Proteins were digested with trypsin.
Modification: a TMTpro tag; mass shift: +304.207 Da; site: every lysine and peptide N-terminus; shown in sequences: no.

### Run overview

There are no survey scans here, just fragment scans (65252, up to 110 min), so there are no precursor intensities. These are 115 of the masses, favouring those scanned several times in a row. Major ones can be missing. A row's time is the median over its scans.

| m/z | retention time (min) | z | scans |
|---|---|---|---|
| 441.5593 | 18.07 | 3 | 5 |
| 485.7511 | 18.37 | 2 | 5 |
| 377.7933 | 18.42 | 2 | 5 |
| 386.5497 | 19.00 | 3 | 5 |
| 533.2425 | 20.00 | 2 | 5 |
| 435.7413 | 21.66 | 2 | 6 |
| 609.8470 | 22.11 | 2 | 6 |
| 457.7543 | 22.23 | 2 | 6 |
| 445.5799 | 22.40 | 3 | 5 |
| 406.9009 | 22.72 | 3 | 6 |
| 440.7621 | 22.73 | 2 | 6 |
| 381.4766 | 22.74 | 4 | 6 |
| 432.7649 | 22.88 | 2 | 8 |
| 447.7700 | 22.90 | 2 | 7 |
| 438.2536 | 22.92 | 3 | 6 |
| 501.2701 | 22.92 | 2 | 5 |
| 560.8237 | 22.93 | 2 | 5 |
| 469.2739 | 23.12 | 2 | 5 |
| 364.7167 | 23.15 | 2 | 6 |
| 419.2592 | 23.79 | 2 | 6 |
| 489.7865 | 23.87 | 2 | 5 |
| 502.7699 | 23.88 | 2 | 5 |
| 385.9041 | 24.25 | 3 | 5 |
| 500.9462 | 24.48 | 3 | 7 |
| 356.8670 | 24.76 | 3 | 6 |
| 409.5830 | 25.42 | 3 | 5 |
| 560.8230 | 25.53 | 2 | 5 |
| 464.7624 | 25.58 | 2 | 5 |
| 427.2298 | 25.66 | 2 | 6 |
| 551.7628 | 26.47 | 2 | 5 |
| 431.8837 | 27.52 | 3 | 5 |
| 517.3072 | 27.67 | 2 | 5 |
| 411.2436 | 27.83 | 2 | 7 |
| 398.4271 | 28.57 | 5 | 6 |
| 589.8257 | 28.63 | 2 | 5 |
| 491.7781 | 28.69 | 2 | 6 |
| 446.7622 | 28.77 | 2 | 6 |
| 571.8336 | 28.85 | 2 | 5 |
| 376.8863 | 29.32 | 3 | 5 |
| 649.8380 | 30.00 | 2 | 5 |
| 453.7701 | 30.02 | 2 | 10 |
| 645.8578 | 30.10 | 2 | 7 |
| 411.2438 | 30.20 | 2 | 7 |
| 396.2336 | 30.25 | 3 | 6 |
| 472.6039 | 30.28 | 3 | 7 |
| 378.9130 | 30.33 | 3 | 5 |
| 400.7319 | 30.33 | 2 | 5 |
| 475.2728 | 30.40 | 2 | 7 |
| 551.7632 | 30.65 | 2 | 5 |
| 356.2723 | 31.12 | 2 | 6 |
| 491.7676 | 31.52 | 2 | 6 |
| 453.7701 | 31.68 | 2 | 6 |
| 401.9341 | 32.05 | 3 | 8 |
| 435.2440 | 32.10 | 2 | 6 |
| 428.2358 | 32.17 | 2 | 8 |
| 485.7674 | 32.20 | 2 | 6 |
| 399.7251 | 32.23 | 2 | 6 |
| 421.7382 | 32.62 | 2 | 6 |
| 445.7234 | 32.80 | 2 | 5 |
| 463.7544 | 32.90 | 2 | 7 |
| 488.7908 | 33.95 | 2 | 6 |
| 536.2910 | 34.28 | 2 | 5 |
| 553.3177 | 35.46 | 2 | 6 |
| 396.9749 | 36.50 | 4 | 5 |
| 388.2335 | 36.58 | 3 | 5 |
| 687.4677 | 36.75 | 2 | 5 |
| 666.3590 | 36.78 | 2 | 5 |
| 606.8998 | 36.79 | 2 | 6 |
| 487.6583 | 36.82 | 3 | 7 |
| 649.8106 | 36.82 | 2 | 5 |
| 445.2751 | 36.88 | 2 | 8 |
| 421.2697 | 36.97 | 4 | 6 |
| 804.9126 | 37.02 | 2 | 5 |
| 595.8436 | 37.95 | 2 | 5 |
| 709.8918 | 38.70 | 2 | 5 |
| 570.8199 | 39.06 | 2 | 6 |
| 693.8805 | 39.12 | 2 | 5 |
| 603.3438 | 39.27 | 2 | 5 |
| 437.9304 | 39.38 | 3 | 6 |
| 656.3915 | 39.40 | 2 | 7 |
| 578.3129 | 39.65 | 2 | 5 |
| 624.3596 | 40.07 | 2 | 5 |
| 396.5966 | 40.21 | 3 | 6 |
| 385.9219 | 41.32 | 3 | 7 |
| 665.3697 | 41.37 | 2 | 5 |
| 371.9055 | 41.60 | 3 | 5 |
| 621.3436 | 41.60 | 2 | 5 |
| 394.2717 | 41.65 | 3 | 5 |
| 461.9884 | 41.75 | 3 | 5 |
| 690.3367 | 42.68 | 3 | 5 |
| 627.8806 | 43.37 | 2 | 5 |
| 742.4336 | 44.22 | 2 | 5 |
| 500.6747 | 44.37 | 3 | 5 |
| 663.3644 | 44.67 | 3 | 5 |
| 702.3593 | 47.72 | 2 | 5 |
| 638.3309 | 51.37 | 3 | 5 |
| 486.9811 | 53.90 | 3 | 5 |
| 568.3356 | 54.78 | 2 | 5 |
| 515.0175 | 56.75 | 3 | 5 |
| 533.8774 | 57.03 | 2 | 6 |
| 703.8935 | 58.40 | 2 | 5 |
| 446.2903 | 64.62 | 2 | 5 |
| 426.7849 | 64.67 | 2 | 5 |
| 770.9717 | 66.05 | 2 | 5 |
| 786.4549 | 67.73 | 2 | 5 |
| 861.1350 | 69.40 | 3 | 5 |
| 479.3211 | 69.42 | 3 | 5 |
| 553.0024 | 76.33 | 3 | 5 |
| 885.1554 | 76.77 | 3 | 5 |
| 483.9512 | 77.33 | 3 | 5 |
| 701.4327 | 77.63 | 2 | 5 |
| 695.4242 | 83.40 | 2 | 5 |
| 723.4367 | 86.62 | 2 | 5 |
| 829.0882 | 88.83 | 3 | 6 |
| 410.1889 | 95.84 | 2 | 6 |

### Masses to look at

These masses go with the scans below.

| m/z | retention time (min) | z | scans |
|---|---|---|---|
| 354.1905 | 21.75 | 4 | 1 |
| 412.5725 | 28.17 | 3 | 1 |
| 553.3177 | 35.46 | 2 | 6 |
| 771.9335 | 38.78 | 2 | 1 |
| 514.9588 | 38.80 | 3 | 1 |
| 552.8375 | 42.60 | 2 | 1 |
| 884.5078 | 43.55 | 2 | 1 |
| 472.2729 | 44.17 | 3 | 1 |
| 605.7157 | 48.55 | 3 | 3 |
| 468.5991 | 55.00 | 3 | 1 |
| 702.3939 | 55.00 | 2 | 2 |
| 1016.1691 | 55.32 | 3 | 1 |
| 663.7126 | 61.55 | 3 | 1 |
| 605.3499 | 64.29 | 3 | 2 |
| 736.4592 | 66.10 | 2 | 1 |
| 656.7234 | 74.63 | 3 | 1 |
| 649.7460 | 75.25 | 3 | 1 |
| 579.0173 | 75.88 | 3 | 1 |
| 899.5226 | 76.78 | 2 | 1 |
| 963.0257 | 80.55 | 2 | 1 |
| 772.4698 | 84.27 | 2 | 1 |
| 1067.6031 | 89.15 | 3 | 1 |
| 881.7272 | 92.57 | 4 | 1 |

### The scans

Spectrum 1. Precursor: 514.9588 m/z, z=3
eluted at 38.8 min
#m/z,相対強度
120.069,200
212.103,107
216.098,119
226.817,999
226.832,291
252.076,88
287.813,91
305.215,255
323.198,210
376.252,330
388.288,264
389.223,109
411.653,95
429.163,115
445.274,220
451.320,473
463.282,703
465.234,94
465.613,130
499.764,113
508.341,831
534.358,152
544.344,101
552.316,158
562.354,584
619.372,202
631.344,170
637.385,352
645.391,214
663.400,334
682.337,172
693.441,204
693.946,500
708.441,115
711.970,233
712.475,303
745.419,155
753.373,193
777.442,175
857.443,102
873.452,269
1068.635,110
ID: ASVTNEEGK
Estimated confidence: 0.99
Alternative assignments: none in contention
Peak assignments: 451.320 y1 | 508.341 y2 | 637.385 y3 | 376.252 b1 | 463.282 b2 | 562.354 b3 | 663.400 b4 | 777.442 b5 | 619.372 y3-H2O | 445.274 b2-H2O | 544.344 b3-H2O | 645.391 b4-H2O | 534.358 a3 | 216.098 int(TN) | 305.215 cleaved tag

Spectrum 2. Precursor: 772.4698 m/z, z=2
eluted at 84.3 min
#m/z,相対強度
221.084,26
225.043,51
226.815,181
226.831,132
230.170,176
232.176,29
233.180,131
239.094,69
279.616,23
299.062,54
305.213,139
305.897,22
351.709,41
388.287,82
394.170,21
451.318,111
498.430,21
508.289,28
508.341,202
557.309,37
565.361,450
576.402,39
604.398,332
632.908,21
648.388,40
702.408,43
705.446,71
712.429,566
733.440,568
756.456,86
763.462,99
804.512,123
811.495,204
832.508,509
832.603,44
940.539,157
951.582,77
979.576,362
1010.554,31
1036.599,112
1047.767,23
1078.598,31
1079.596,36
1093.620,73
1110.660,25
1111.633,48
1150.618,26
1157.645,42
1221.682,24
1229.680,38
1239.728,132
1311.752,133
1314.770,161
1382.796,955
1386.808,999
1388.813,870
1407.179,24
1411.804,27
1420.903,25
ID: TVVDLFNK
Estimated confidence: 0.80
Alternative assignments: none in contention
Peak assignments: 451.318 y1 | 565.361 y2 | 712.429 y3 | 940.539 y5 | 604.398 b3 | 832.508 b5 | 979.576 b6 | 1093.620 b7 | 576.402 a3 | 804.512 a5 | 951.582 a6 | 763.462 p-H2O++ | 305.213 cleaved tag

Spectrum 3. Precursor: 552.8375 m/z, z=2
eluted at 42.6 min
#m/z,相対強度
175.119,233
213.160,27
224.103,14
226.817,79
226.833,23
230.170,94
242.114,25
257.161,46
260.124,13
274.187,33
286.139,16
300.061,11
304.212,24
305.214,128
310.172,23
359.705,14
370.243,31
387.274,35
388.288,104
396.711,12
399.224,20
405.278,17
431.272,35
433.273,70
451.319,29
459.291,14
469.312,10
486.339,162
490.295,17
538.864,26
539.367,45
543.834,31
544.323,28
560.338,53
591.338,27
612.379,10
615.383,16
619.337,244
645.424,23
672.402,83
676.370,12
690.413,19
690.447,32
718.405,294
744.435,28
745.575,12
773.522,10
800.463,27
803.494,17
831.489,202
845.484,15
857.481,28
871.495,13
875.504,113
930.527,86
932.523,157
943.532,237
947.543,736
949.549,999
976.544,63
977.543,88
ID: QGEVLVR
Estimated confidence: 0.99
Alternative assignments: none in contention
Peak assignments: 175.119 y1 | 274.187 y2 | 387.274 y3 | 486.339 y4 | 615.383 y5 | 672.402 y6 | 433.273 b1 | 490.295 b2 | 619.337 b3 | 718.405 b4 | 831.489 b5 | 257.161 y2-NH3 | 370.243 y3-NH3 | 469.312 y4-NH3 | 405.278 a1 | 591.338 a3 | 690.413 a4 | 803.494 a5 | 543.834 p-H2O++ | 544.323 p-NH3++ | 286.139 int(GEV) | 399.224 int(GEVL) | 305.214 cleaved tag

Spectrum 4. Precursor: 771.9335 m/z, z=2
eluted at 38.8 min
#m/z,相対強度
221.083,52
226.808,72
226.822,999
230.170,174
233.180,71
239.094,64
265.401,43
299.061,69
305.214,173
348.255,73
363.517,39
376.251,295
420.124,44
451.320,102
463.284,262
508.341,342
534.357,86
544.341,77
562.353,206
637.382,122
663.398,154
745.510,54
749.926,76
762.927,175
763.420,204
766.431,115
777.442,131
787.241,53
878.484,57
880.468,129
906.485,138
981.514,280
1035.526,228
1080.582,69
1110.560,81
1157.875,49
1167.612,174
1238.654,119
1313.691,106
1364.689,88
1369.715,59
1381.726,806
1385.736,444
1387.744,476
The same neutral mass as scan 1, in a different charge state and at about the same time. The peaks in common include that scan's b1, b2, b3, b4, b5, y1, y2 and y3.
ID: ASVTNEEGK
Estimated confidence: 0.99
Alternative assignments: none in contention
Peak assignments: 451.320 y1 | 508.341 y2 | 637.382 y3 | 766.431 y4 | 880.468 y5 | 981.514 y6 | 1080.582 y7 | 1167.612 y8 | 376.251 b1 | 463.284 b2 | 562.353 b3 | 663.398 b4 | 777.442 b5 | 906.485 b6 | 1035.526 b7 | 544.341 b3-H2O | 348.255 a1 | 534.357 a3 | 878.484 a6 | 762.927 p-H2O++ | 763.420 p-NH3++ | 305.214 cleaved tag

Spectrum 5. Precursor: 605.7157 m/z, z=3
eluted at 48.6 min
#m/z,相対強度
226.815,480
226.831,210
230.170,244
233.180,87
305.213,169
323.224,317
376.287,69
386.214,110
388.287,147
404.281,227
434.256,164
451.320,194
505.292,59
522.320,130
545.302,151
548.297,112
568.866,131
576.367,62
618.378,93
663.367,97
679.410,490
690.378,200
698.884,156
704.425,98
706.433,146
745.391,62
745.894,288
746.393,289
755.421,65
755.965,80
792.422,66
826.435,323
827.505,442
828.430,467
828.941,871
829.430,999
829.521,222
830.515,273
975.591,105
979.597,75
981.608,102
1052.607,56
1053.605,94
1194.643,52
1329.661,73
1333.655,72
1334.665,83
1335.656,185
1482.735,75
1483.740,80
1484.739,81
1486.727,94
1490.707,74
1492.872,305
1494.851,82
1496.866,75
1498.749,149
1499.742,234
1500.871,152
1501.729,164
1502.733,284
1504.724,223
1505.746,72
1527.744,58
ID: VTAQKPMK
Estimated confidence: 0.90
Alternative assignments: none in contention
Peak assignments: 451.320 y1 | 679.410 y3 | 706.433 y7++ | 404.281 b1 | 576.367 b3 | 704.425 b4 | 568.866 b5++ | 376.287 a1 | 305.213 cleaved tag

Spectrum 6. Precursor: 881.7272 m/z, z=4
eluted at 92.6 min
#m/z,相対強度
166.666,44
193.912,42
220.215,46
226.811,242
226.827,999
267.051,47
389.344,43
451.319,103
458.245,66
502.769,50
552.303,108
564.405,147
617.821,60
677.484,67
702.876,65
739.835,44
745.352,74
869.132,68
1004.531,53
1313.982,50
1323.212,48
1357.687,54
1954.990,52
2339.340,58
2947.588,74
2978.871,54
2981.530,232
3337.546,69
ID: no reliable match

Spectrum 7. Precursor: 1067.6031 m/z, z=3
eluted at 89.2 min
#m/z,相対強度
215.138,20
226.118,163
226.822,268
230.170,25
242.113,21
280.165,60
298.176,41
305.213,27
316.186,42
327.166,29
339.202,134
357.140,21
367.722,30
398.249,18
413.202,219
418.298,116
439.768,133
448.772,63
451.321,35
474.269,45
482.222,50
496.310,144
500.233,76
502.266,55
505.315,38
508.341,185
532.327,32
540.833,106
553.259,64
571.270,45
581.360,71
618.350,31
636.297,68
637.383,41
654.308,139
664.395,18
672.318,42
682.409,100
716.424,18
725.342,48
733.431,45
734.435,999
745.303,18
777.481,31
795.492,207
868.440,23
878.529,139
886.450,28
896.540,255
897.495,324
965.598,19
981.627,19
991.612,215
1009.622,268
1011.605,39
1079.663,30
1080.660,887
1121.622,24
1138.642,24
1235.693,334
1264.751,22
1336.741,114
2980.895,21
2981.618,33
ID: IYTLTLAPSLDSATITPQIYPEGK
Estimated confidence: 0.85
Alternative assignments: IYTLTLAPSLDSATITPQLYPEGK - 0.15
Peak assignments, taking the likeliest candidate: 451.321 y1 | 508.341 y2 | 637.383 y3 | 734.435 y4 | 367.722 y4++ | 897.495 y5 | 1138.642 y7 | 1235.693 y8 | 618.350 y8++ | 1336.741 y9 | 418.298 b1 | 581.360 b2 | 682.409 b3 | 795.492 b4 | 896.540 b5 | 1009.622 b6 | 1080.660 b7 | 1264.751 b9 | 716.424 y4-H2O | 1121.622 y7-NH3 | 664.395 b3-H2O | 777.481 b4-H2O | 878.529 b5-H2O | 991.612 b6-H2O | 981.627 a6 | 215.138 int(TL) | 226.118 int(PQ) | 280.165 int(PSL-H2O) | 298.176 int(PSL) | 316.186 int(TLT) | 327.166 int(TPQ) | 339.202 int(PQI) | 413.202 int(PSLD) | 500.233 int(PSLDS) | 502.266 int(PQIY) | 571.270 int(PSLDSA) | 305.213 cleaved tag

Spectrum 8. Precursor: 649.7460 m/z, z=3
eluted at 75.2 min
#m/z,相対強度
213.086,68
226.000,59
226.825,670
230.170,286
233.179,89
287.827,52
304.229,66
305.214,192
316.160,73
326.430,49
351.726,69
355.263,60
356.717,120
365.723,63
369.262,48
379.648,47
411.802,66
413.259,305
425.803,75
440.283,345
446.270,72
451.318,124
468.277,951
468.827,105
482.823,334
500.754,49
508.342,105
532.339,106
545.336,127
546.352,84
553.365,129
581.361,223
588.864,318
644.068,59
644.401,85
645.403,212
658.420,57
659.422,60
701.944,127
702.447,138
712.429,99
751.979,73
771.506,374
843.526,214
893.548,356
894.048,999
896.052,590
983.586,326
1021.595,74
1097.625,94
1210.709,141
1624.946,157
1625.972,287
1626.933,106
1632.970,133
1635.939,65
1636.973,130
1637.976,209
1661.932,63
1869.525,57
ID: KLNPDLIVLGTR
Estimated confidence: 0.99
Alternative assignments: none in contention
Peak assignments: 446.270 y4 | 545.336 y5 | 658.420 y6 | 771.506 y7 | 983.586 y9 | 1097.625 y10 | 1210.709 y11 | 369.262 b1++ | 425.803 b2++ | 482.823 b3++ | 588.864 b5++ | 645.403 b6++ | 701.944 b7++ | 316.160 y3-NH3 | 644.068 p-NH3+++ | 305.214 cleaved tag | 644.401 p-NH3+++ M+1 | 702.447 b7++ M+1

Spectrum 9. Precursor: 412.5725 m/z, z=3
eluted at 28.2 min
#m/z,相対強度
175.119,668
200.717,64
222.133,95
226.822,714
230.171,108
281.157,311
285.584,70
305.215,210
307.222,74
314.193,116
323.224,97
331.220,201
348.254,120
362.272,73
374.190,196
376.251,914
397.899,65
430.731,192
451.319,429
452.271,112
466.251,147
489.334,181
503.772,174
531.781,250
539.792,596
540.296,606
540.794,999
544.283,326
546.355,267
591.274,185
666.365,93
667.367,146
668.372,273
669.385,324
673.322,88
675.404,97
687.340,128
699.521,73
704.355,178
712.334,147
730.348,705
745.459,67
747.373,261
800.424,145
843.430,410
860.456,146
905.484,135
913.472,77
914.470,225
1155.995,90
ID: AIGETERR
Estimated confidence: 0.99
Alternative assignments: none in contention
Peak assignments: 175.119 y1 | 331.220 y2 | 281.157 y4++ | 747.373 y6 | 374.190 y6++ | 860.456 y7 | 430.731 y7++ | 376.251 b1 | 489.334 b2 | 546.355 b3 | 675.404 b4 | 905.484 b6 | 314.193 y2-NH3 | 544.283 y4-NH3 | 673.322 y5-NH3 | 730.348 y6-NH3 | 843.430 y7-NH3 | 348.254 a1 | 305.215 cleaved tag

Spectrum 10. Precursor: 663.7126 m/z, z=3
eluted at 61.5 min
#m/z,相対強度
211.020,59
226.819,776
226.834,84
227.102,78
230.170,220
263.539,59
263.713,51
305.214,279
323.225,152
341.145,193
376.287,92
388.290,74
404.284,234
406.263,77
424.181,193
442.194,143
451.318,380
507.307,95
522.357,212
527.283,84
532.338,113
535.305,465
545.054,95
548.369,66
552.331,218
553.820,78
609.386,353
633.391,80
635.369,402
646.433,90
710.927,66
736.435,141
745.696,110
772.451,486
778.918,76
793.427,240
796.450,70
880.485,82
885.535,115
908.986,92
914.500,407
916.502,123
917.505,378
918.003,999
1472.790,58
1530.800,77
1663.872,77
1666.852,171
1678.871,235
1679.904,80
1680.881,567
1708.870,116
ID: VQTYPGRFPMGK
Estimated confidence: 0.90
Alternative assignments: none in contention
Peak assignments: 451.318 y1 | 736.435 y4 | 793.427 y11++ | 404.284 b1 | 532.338 b2 | 633.391 b3 | 796.450 b4 | 553.820 b7++ | 376.287 a1 | 305.214 cleaved tag

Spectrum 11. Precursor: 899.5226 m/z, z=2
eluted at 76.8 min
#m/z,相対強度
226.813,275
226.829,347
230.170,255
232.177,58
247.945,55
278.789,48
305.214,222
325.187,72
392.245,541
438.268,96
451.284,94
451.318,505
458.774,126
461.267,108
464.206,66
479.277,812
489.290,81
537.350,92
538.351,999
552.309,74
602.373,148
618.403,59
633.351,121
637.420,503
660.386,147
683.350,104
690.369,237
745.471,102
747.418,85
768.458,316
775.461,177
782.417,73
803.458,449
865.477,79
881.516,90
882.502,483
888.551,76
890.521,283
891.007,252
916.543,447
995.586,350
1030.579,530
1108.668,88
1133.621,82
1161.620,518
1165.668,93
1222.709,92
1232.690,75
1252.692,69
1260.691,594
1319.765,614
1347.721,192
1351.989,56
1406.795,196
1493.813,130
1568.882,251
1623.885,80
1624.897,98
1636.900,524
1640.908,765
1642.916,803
ID: SSPGGLLNMVSK
Estimated confidence: 0.99
Alternative assignments: none in contention
Peak assignments: 451.318 y1 | 538.351 y2 | 637.420 y3 | 768.458 y4 | 882.502 y5 | 995.586 y6 | 1108.668 y7 | 1222.709 y9 | 1319.765 y10 | 660.386 y10++ | 1406.795 y11 | 392.245 b1 | 479.277 b2 | 633.351 b4 | 690.369 b5 | 803.458 b6 | 916.543 b7 | 1030.579 b8 | 1161.620 b9 | 1260.691 b10 | 1347.721 b11 | 865.477 y5-NH3 | 489.290 y6-H2O++ | 461.267 b2-H2O | 451.284 a2 | 775.461 a6 | 888.551 a7 | 1133.621 a9 | 1232.690 a10 | 890.521 p-H2O++ | 891.007 p-NH3++ | 325.187 int(PGGL) | 438.268 int(PGGLL) | 552.309 int(PGGLLN) | 305.214 cleaved tag

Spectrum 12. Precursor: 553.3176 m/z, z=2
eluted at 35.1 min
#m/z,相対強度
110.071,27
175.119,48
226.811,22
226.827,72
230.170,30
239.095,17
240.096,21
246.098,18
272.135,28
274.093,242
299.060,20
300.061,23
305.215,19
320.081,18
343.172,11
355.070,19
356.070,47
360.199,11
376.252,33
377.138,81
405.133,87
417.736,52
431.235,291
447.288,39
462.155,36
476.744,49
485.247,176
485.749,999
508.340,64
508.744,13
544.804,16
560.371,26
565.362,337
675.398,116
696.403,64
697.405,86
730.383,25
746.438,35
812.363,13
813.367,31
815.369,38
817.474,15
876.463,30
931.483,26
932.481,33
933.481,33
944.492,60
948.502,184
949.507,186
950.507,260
ID: AAIDAANR
Estimated confidence: 0.99
Alternative assignments: none in contention
Peak assignments: 175.119 y1 | 360.199 y3 | 431.235 y4 | 730.383 y7 | 376.252 b1 | 447.288 b2 | 560.371 b3 | 675.398 b4 | 746.438 b5 | 817.474 b6 | 272.135 y2-NH3 | 343.172 y3-NH3 | 544.804 p-NH3++ | 305.215 cleaved tag

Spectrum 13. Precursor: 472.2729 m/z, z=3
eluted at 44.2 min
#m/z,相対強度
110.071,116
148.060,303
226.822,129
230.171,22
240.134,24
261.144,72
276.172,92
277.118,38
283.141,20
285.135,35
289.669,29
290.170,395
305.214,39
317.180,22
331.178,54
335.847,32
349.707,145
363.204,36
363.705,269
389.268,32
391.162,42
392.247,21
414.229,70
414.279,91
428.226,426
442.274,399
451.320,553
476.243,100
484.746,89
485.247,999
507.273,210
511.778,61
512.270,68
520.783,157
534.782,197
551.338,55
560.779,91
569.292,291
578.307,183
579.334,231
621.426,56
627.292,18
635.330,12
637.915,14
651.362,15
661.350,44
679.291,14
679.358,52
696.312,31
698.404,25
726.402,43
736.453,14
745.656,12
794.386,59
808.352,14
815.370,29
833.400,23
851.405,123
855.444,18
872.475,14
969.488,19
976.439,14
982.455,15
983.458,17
ID: SDATDGIK
Estimated confidence: 0.99
Alternative assignments: none in contention
Peak assignments: 451.320 y1 | 621.426 y3 | 736.453 y4 | 392.247 b1 | 507.273 b2 | 578.307 b3 | 679.358 b4 | 794.386 b5 | 851.405 b6 | 661.350 b4-H2O | 833.400 b6-H2O | 651.362 a4 | 305.214 cleaved tag

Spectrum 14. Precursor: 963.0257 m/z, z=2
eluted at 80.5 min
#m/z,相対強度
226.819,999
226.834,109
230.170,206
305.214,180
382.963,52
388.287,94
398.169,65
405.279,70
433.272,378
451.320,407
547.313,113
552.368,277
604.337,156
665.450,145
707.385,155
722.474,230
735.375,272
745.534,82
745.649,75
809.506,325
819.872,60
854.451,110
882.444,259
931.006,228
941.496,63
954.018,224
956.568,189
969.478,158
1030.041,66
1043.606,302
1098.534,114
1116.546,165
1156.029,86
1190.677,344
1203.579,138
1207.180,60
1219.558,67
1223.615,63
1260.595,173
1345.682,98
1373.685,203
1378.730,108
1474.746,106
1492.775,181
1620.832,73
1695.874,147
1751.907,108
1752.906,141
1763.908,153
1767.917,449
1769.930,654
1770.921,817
ID: QNGMFSFSGLTK
Estimated confidence: 0.99
Alternative assignments: none in contention
Peak assignments: 451.320 y1 | 552.368 y2 | 665.450 y3 | 722.474 y4 | 809.506 y5 | 956.568 y6 | 1043.606 y7 | 1190.677 y8 | 1378.730 y10 | 1492.775 y11 | 433.272 b1 | 547.313 b2 | 604.337 b3 | 735.375 b4 | 882.444 b5 | 969.478 b6 | 1116.546 b7 | 1203.579 b8 | 1260.595 b9 | 1373.685 b10 | 1474.746 b11 | 1098.534 b7-H2O | 405.279 a1 | 707.385 a4 | 854.451 a5 | 1345.682 a10 | 954.018 p-H2O++ | 305.214 cleaved tag

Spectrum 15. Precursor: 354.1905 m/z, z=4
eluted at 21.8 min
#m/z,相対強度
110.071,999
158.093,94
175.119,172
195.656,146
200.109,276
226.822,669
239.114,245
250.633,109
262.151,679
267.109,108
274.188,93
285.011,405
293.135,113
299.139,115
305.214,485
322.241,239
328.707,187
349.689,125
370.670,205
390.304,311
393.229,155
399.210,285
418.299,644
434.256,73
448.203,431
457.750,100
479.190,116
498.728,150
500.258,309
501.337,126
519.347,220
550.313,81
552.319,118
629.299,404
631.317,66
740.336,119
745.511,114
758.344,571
ID: ITHEETHSR
Estimated confidence: 0.99
Alternative assignments: none in contention
Peak assignments: 175.119 y1 | 262.151 y2 | 399.210 y3 | 200.109 y3++ | 500.258 y4 | 250.633 y4++ | 629.299 y5 | 758.344 y6 | 448.203 y7++ | 299.139 y7+++ | 498.728 y8++ | 418.299 b1 | 519.347 b2 | 328.707 b3++ | 393.229 b4++ | 457.750 b5++ | 158.093 y1-NH3 | 740.336 y6-H2O | 370.670 y6-H2O++ | 501.337 b2-H2O | 390.304 a1 | 349.689 p-H2O++++ | 239.114 int(TH) | 267.109 int(HE) | 110.071 immonium H | 305.214 cleaved tag

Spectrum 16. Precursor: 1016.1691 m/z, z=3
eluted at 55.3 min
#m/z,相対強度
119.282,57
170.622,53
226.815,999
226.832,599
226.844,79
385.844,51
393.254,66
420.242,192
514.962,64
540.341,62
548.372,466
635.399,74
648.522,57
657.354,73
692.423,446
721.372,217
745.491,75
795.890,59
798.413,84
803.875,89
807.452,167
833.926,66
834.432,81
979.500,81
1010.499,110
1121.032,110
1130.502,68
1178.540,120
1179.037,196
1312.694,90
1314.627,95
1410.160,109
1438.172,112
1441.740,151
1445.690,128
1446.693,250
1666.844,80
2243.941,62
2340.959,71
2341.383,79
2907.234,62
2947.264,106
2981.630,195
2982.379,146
ID: DVRPPAGWEEPGASNNSGDNGSPK
Estimated confidence: 0.90
Alternative assignments: none in contention
Peak assignments: 548.372 y2 | 635.399 y3 | 692.423 y4 | 420.242 b1 | 1312.694 b9 | 1441.740 b10 | 721.372 b10++ | 798.413 b12++ | 1666.844 b13 | 833.926 b13++ | 1121.032 b19++ | 1010.499 p-NH3+++ | 834.432 b13++ M+1

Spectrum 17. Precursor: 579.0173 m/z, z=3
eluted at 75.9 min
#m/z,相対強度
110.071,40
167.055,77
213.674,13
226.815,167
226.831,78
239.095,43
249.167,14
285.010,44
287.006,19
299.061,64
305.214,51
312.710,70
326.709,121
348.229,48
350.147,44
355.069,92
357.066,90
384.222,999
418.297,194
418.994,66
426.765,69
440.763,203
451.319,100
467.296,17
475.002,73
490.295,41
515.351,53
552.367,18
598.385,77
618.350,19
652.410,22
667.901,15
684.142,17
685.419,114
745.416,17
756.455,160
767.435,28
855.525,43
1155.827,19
ID: LPHDLVASFK
Estimated confidence: 0.99
Alternative assignments: none in contention
Peak assignments: 451.319 y1 | 598.385 y2 | 685.419 y3 | 756.455 y4 | 855.525 y5 | 418.297 b1 | 515.351 b2 | 652.410 b3 | 326.709 b3++ | 767.435 b4 | 384.222 b4++ | 440.763 b5++ | 490.295 b6++ | 350.147 int(PHD) | 110.071 immonium H | 305.214 cleaved tag

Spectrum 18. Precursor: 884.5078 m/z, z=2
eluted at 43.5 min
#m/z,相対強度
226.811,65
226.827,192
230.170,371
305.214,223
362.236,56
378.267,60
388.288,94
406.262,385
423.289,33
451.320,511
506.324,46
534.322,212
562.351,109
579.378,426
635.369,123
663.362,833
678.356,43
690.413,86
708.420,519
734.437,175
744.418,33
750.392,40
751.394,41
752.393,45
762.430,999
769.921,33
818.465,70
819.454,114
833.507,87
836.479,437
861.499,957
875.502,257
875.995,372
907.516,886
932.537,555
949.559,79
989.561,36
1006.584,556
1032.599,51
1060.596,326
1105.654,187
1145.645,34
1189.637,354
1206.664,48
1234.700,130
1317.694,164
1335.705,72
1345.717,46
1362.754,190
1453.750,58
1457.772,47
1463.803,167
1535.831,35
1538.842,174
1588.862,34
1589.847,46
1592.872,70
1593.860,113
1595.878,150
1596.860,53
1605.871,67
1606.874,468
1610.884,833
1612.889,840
ID: TQEVVAQEQK
Estimated confidence: 0.99
Alternative assignments: none in contention
Peak assignments: 451.320 y1 | 579.378 y2 | 708.420 y3 | 836.479 y4 | 907.516 y5 | 1006.584 y6 | 1105.654 y7 | 1234.700 y8 | 1362.754 y9 | 406.262 b1 | 534.322 b2 | 663.362 b3 | 762.430 b4 | 861.499 b5 | 932.537 b6 | 1060.596 b7 | 1189.637 b8 | 1317.694 b9 | 562.351 y2-NH3 | 690.413 y3-H2O | 818.465 y4-H2O | 819.454 y4-NH3 | 989.561 y6-NH3 | 1345.717 y9-NH3 | 744.418 b4-H2O | 378.267 a1 | 506.324 a2 | 635.369 a3 | 734.437 a4 | 833.507 a5 | 1032.599 a7 | 875.502 p-H2O++ | 875.995 p-NH3++ | 305.214 cleaved tag

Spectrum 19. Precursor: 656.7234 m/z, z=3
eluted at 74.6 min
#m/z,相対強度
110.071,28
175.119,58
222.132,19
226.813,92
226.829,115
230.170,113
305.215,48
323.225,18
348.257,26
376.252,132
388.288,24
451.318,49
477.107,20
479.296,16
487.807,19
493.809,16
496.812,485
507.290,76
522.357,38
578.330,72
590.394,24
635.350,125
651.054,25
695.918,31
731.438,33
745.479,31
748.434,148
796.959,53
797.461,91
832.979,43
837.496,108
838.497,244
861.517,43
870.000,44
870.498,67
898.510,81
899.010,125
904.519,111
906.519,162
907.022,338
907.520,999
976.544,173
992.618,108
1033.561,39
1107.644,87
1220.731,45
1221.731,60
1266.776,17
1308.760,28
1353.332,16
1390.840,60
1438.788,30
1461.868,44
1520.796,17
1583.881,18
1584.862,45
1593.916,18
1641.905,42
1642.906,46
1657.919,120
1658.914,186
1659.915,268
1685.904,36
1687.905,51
ID: AMAGLIDGISQKR
Estimated confidence: 0.99
Alternative assignments: none in contention
Peak assignments: 175.119 y1 | 992.618 y6 | 496.812 y6++ | 1107.644 y7 | 1220.731 y8 | 1390.840 y10 | 695.918 y10++ | 1461.868 y11 | 731.438 y11++ | 796.959 y12++ | 376.252 b1 | 507.290 b2 | 578.330 b3 | 635.350 b4 | 748.434 b5 | 861.517 b6 | 976.544 b7 | 1033.561 b8 | 590.394 y2-NH3 | 487.807 y6-H2O++ | 348.257 a1 | 479.296 a2 | 305.215 cleaved tag | 797.461 y12++ M+1 | 1221.731 y8 M+1

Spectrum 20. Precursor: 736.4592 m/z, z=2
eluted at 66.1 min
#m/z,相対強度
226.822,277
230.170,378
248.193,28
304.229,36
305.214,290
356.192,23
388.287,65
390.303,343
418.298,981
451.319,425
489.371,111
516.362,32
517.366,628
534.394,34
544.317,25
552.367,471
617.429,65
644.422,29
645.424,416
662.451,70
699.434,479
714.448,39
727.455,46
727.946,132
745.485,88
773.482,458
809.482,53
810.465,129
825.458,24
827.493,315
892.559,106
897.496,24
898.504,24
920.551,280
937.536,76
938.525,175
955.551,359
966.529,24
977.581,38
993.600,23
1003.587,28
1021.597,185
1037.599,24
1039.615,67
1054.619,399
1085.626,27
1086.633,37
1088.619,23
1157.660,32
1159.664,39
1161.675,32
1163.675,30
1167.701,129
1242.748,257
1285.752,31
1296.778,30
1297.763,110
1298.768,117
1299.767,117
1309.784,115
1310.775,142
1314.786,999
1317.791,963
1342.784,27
ID: LVQQFTK
Estimated confidence: 0.99
Alternative assignments: none in contention
Peak assignments: 451.319 y1 | 552.367 y2 | 699.434 y3 | 827.493 y4 | 955.551 y5 | 1054.619 y6 | 418.298 b1 | 517.366 b2 | 645.424 b3 | 773.482 b4 | 920.551 b5 | 1021.597 b6 | 809.482 y4-H2O | 810.465 y4-NH3 | 937.536 y5-H2O | 938.525 y5-NH3 | 1037.599 y6-NH3 | 1003.587 b6-H2O | 390.303 a1 | 489.371 a2 | 617.429 a3 | 745.485 a4 | 892.559 a5 | 993.600 a6 | 727.455 p-H2O++ | 727.946 p-NH3++ | 356.192 int(VQQ) | 305.214 cleaved tag

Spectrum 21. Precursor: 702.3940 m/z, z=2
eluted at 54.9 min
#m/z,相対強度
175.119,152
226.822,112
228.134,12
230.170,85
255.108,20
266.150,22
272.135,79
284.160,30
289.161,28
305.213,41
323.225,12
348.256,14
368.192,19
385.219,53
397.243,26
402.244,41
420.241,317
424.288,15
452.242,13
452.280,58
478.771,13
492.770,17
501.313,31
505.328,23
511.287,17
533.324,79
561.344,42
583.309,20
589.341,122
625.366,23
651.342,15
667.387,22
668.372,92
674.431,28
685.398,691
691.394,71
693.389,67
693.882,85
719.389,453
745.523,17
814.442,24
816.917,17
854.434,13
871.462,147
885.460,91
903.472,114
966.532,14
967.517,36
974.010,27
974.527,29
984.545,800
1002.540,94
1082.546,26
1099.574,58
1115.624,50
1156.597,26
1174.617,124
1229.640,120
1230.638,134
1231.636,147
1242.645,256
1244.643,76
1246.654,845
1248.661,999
ID: DIGEPSVLNR
Estimated confidence: 0.99
Alternative assignments: none in contention
Peak assignments: 175.119 y1 | 289.161 y2 | 402.244 y3 | 501.313 y4 | 685.398 y6 | 814.442 y7 | 871.462 y8 | 984.545 y9 | 420.241 b1 | 533.324 b2 | 719.389 b4 | 903.472 b6 | 1002.540 b7 | 1115.624 b8 | 272.135 y2-NH3 | 385.219 y3-NH3 | 667.387 y6-H2O | 668.372 y6-NH3 | 854.434 y8-NH3 | 966.532 y9-H2O | 967.517 y9-NH3 | 885.460 b6-H2O | 505.328 a2 | 691.394 a4 | 693.389 p-H2O++ | 693.882 p-NH3++ | 228.134 int(LN) | 266.150 int(PSV-H2O) | 284.160 int(PSV) | 397.243 int(PSVL) | 511.287 int(PSVLN) | 305.213 cleaved tag

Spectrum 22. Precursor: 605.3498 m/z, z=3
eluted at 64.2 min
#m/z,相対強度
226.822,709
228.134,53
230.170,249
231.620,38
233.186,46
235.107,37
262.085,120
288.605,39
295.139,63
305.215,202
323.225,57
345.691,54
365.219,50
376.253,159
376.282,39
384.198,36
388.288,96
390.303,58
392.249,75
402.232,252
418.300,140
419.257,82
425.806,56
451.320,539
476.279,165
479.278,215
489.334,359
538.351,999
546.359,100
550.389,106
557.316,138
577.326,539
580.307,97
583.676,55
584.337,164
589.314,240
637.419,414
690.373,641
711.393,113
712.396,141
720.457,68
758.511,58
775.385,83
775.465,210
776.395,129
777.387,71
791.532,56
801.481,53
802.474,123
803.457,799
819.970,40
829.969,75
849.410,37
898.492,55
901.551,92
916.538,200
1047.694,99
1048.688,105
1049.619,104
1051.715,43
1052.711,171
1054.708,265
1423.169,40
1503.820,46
Compared with scan 11, this peptide measures about 16.00 Da heavier. Recurring here: that scan's b1, b2, b5, b6, b7, y1, y2 and y3. Shifted by that mass: scan 11's y5 to 898.492.
ID: SSPGGLLNM[+15.9949]VSK
Estimated confidence: 0.99
Alternative assignments: none in contention
Peak assignments: 451.320 y1 | 538.351 y2 | 637.419 y3 | 898.492 y5 | 392.249 b1 | 479.278 b2 | 690.373 b5 | 803.457 b6 | 916.538 b7 | 720.457 y4-CH4SO | 775.465 a6 | 228.134 int(GGL) | 305.215 cleaved tag

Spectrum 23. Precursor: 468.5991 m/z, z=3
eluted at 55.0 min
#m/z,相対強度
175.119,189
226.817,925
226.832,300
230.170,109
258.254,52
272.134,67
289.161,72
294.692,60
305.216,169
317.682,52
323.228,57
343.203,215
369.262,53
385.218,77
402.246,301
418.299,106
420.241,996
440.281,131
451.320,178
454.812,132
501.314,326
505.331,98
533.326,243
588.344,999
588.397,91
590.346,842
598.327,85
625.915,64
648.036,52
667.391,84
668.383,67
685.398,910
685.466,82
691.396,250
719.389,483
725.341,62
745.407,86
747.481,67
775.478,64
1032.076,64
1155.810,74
Same neutral mass as scan 21, at another charge and at about the same time. The peaks in common include that scan's b1, b2, b4, y1, y2, y3, y4 and y6.
ID: DIGEPSVLNR
Estimated confidence: 0.99
Alternative assignments: none in contention
Peak assignments: 175.119 y1 | 289.161 y2 | 402.246 y3 | 501.314 y4 | 588.344 y5 | 685.398 y6 | 343.203 y6++ | 420.241 b1 | 533.326 b2 | 590.346 b3 | 719.389 b4 | 272.134 y2-NH3 | 385.218 y3-NH3 | 667.391 y6-H2O | 505.331 a2 | 691.396 a4 | 305.216 cleaved tag

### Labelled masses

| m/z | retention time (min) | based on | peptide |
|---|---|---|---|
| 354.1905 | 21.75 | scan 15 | ITHEETHSR |
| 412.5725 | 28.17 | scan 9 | AIGETERR |
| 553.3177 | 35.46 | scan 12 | AAIDAANR |
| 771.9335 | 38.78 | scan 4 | ASVTNEEGK |
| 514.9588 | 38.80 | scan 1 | ASVTNEEGK |
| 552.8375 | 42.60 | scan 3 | QGEVLVR |
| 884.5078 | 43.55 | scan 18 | TQEVVAQEQK |
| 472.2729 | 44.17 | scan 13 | SDATDGIK |
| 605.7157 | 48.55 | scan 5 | VTAQKPMK |
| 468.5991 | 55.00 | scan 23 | DIGEPSVLNR |
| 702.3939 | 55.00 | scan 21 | DIGEPSVLNR |
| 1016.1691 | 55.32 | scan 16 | DVRPPAGWEEPGASNNSGDNGSPK |
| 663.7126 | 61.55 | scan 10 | VQTYPGRFPMGK |
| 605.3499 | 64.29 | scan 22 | SSPGGLLNM[+15.9949]VSK |
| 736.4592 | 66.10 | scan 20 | LVQQFTK |
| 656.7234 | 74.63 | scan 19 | AMAGLIDGISQKR |
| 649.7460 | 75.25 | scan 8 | KLNPDLIVLGTR |
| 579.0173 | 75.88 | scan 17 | LPHDLVASFK |
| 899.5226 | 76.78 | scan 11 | SSPGGLLNMVSK |
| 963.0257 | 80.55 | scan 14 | QNGMFSFSGLTK |
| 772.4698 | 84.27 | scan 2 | TVVDLFNK (uncertain) |
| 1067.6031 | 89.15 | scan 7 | IYTLTLAPSLDSATITPQIYPEGK |
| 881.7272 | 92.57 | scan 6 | unassigned |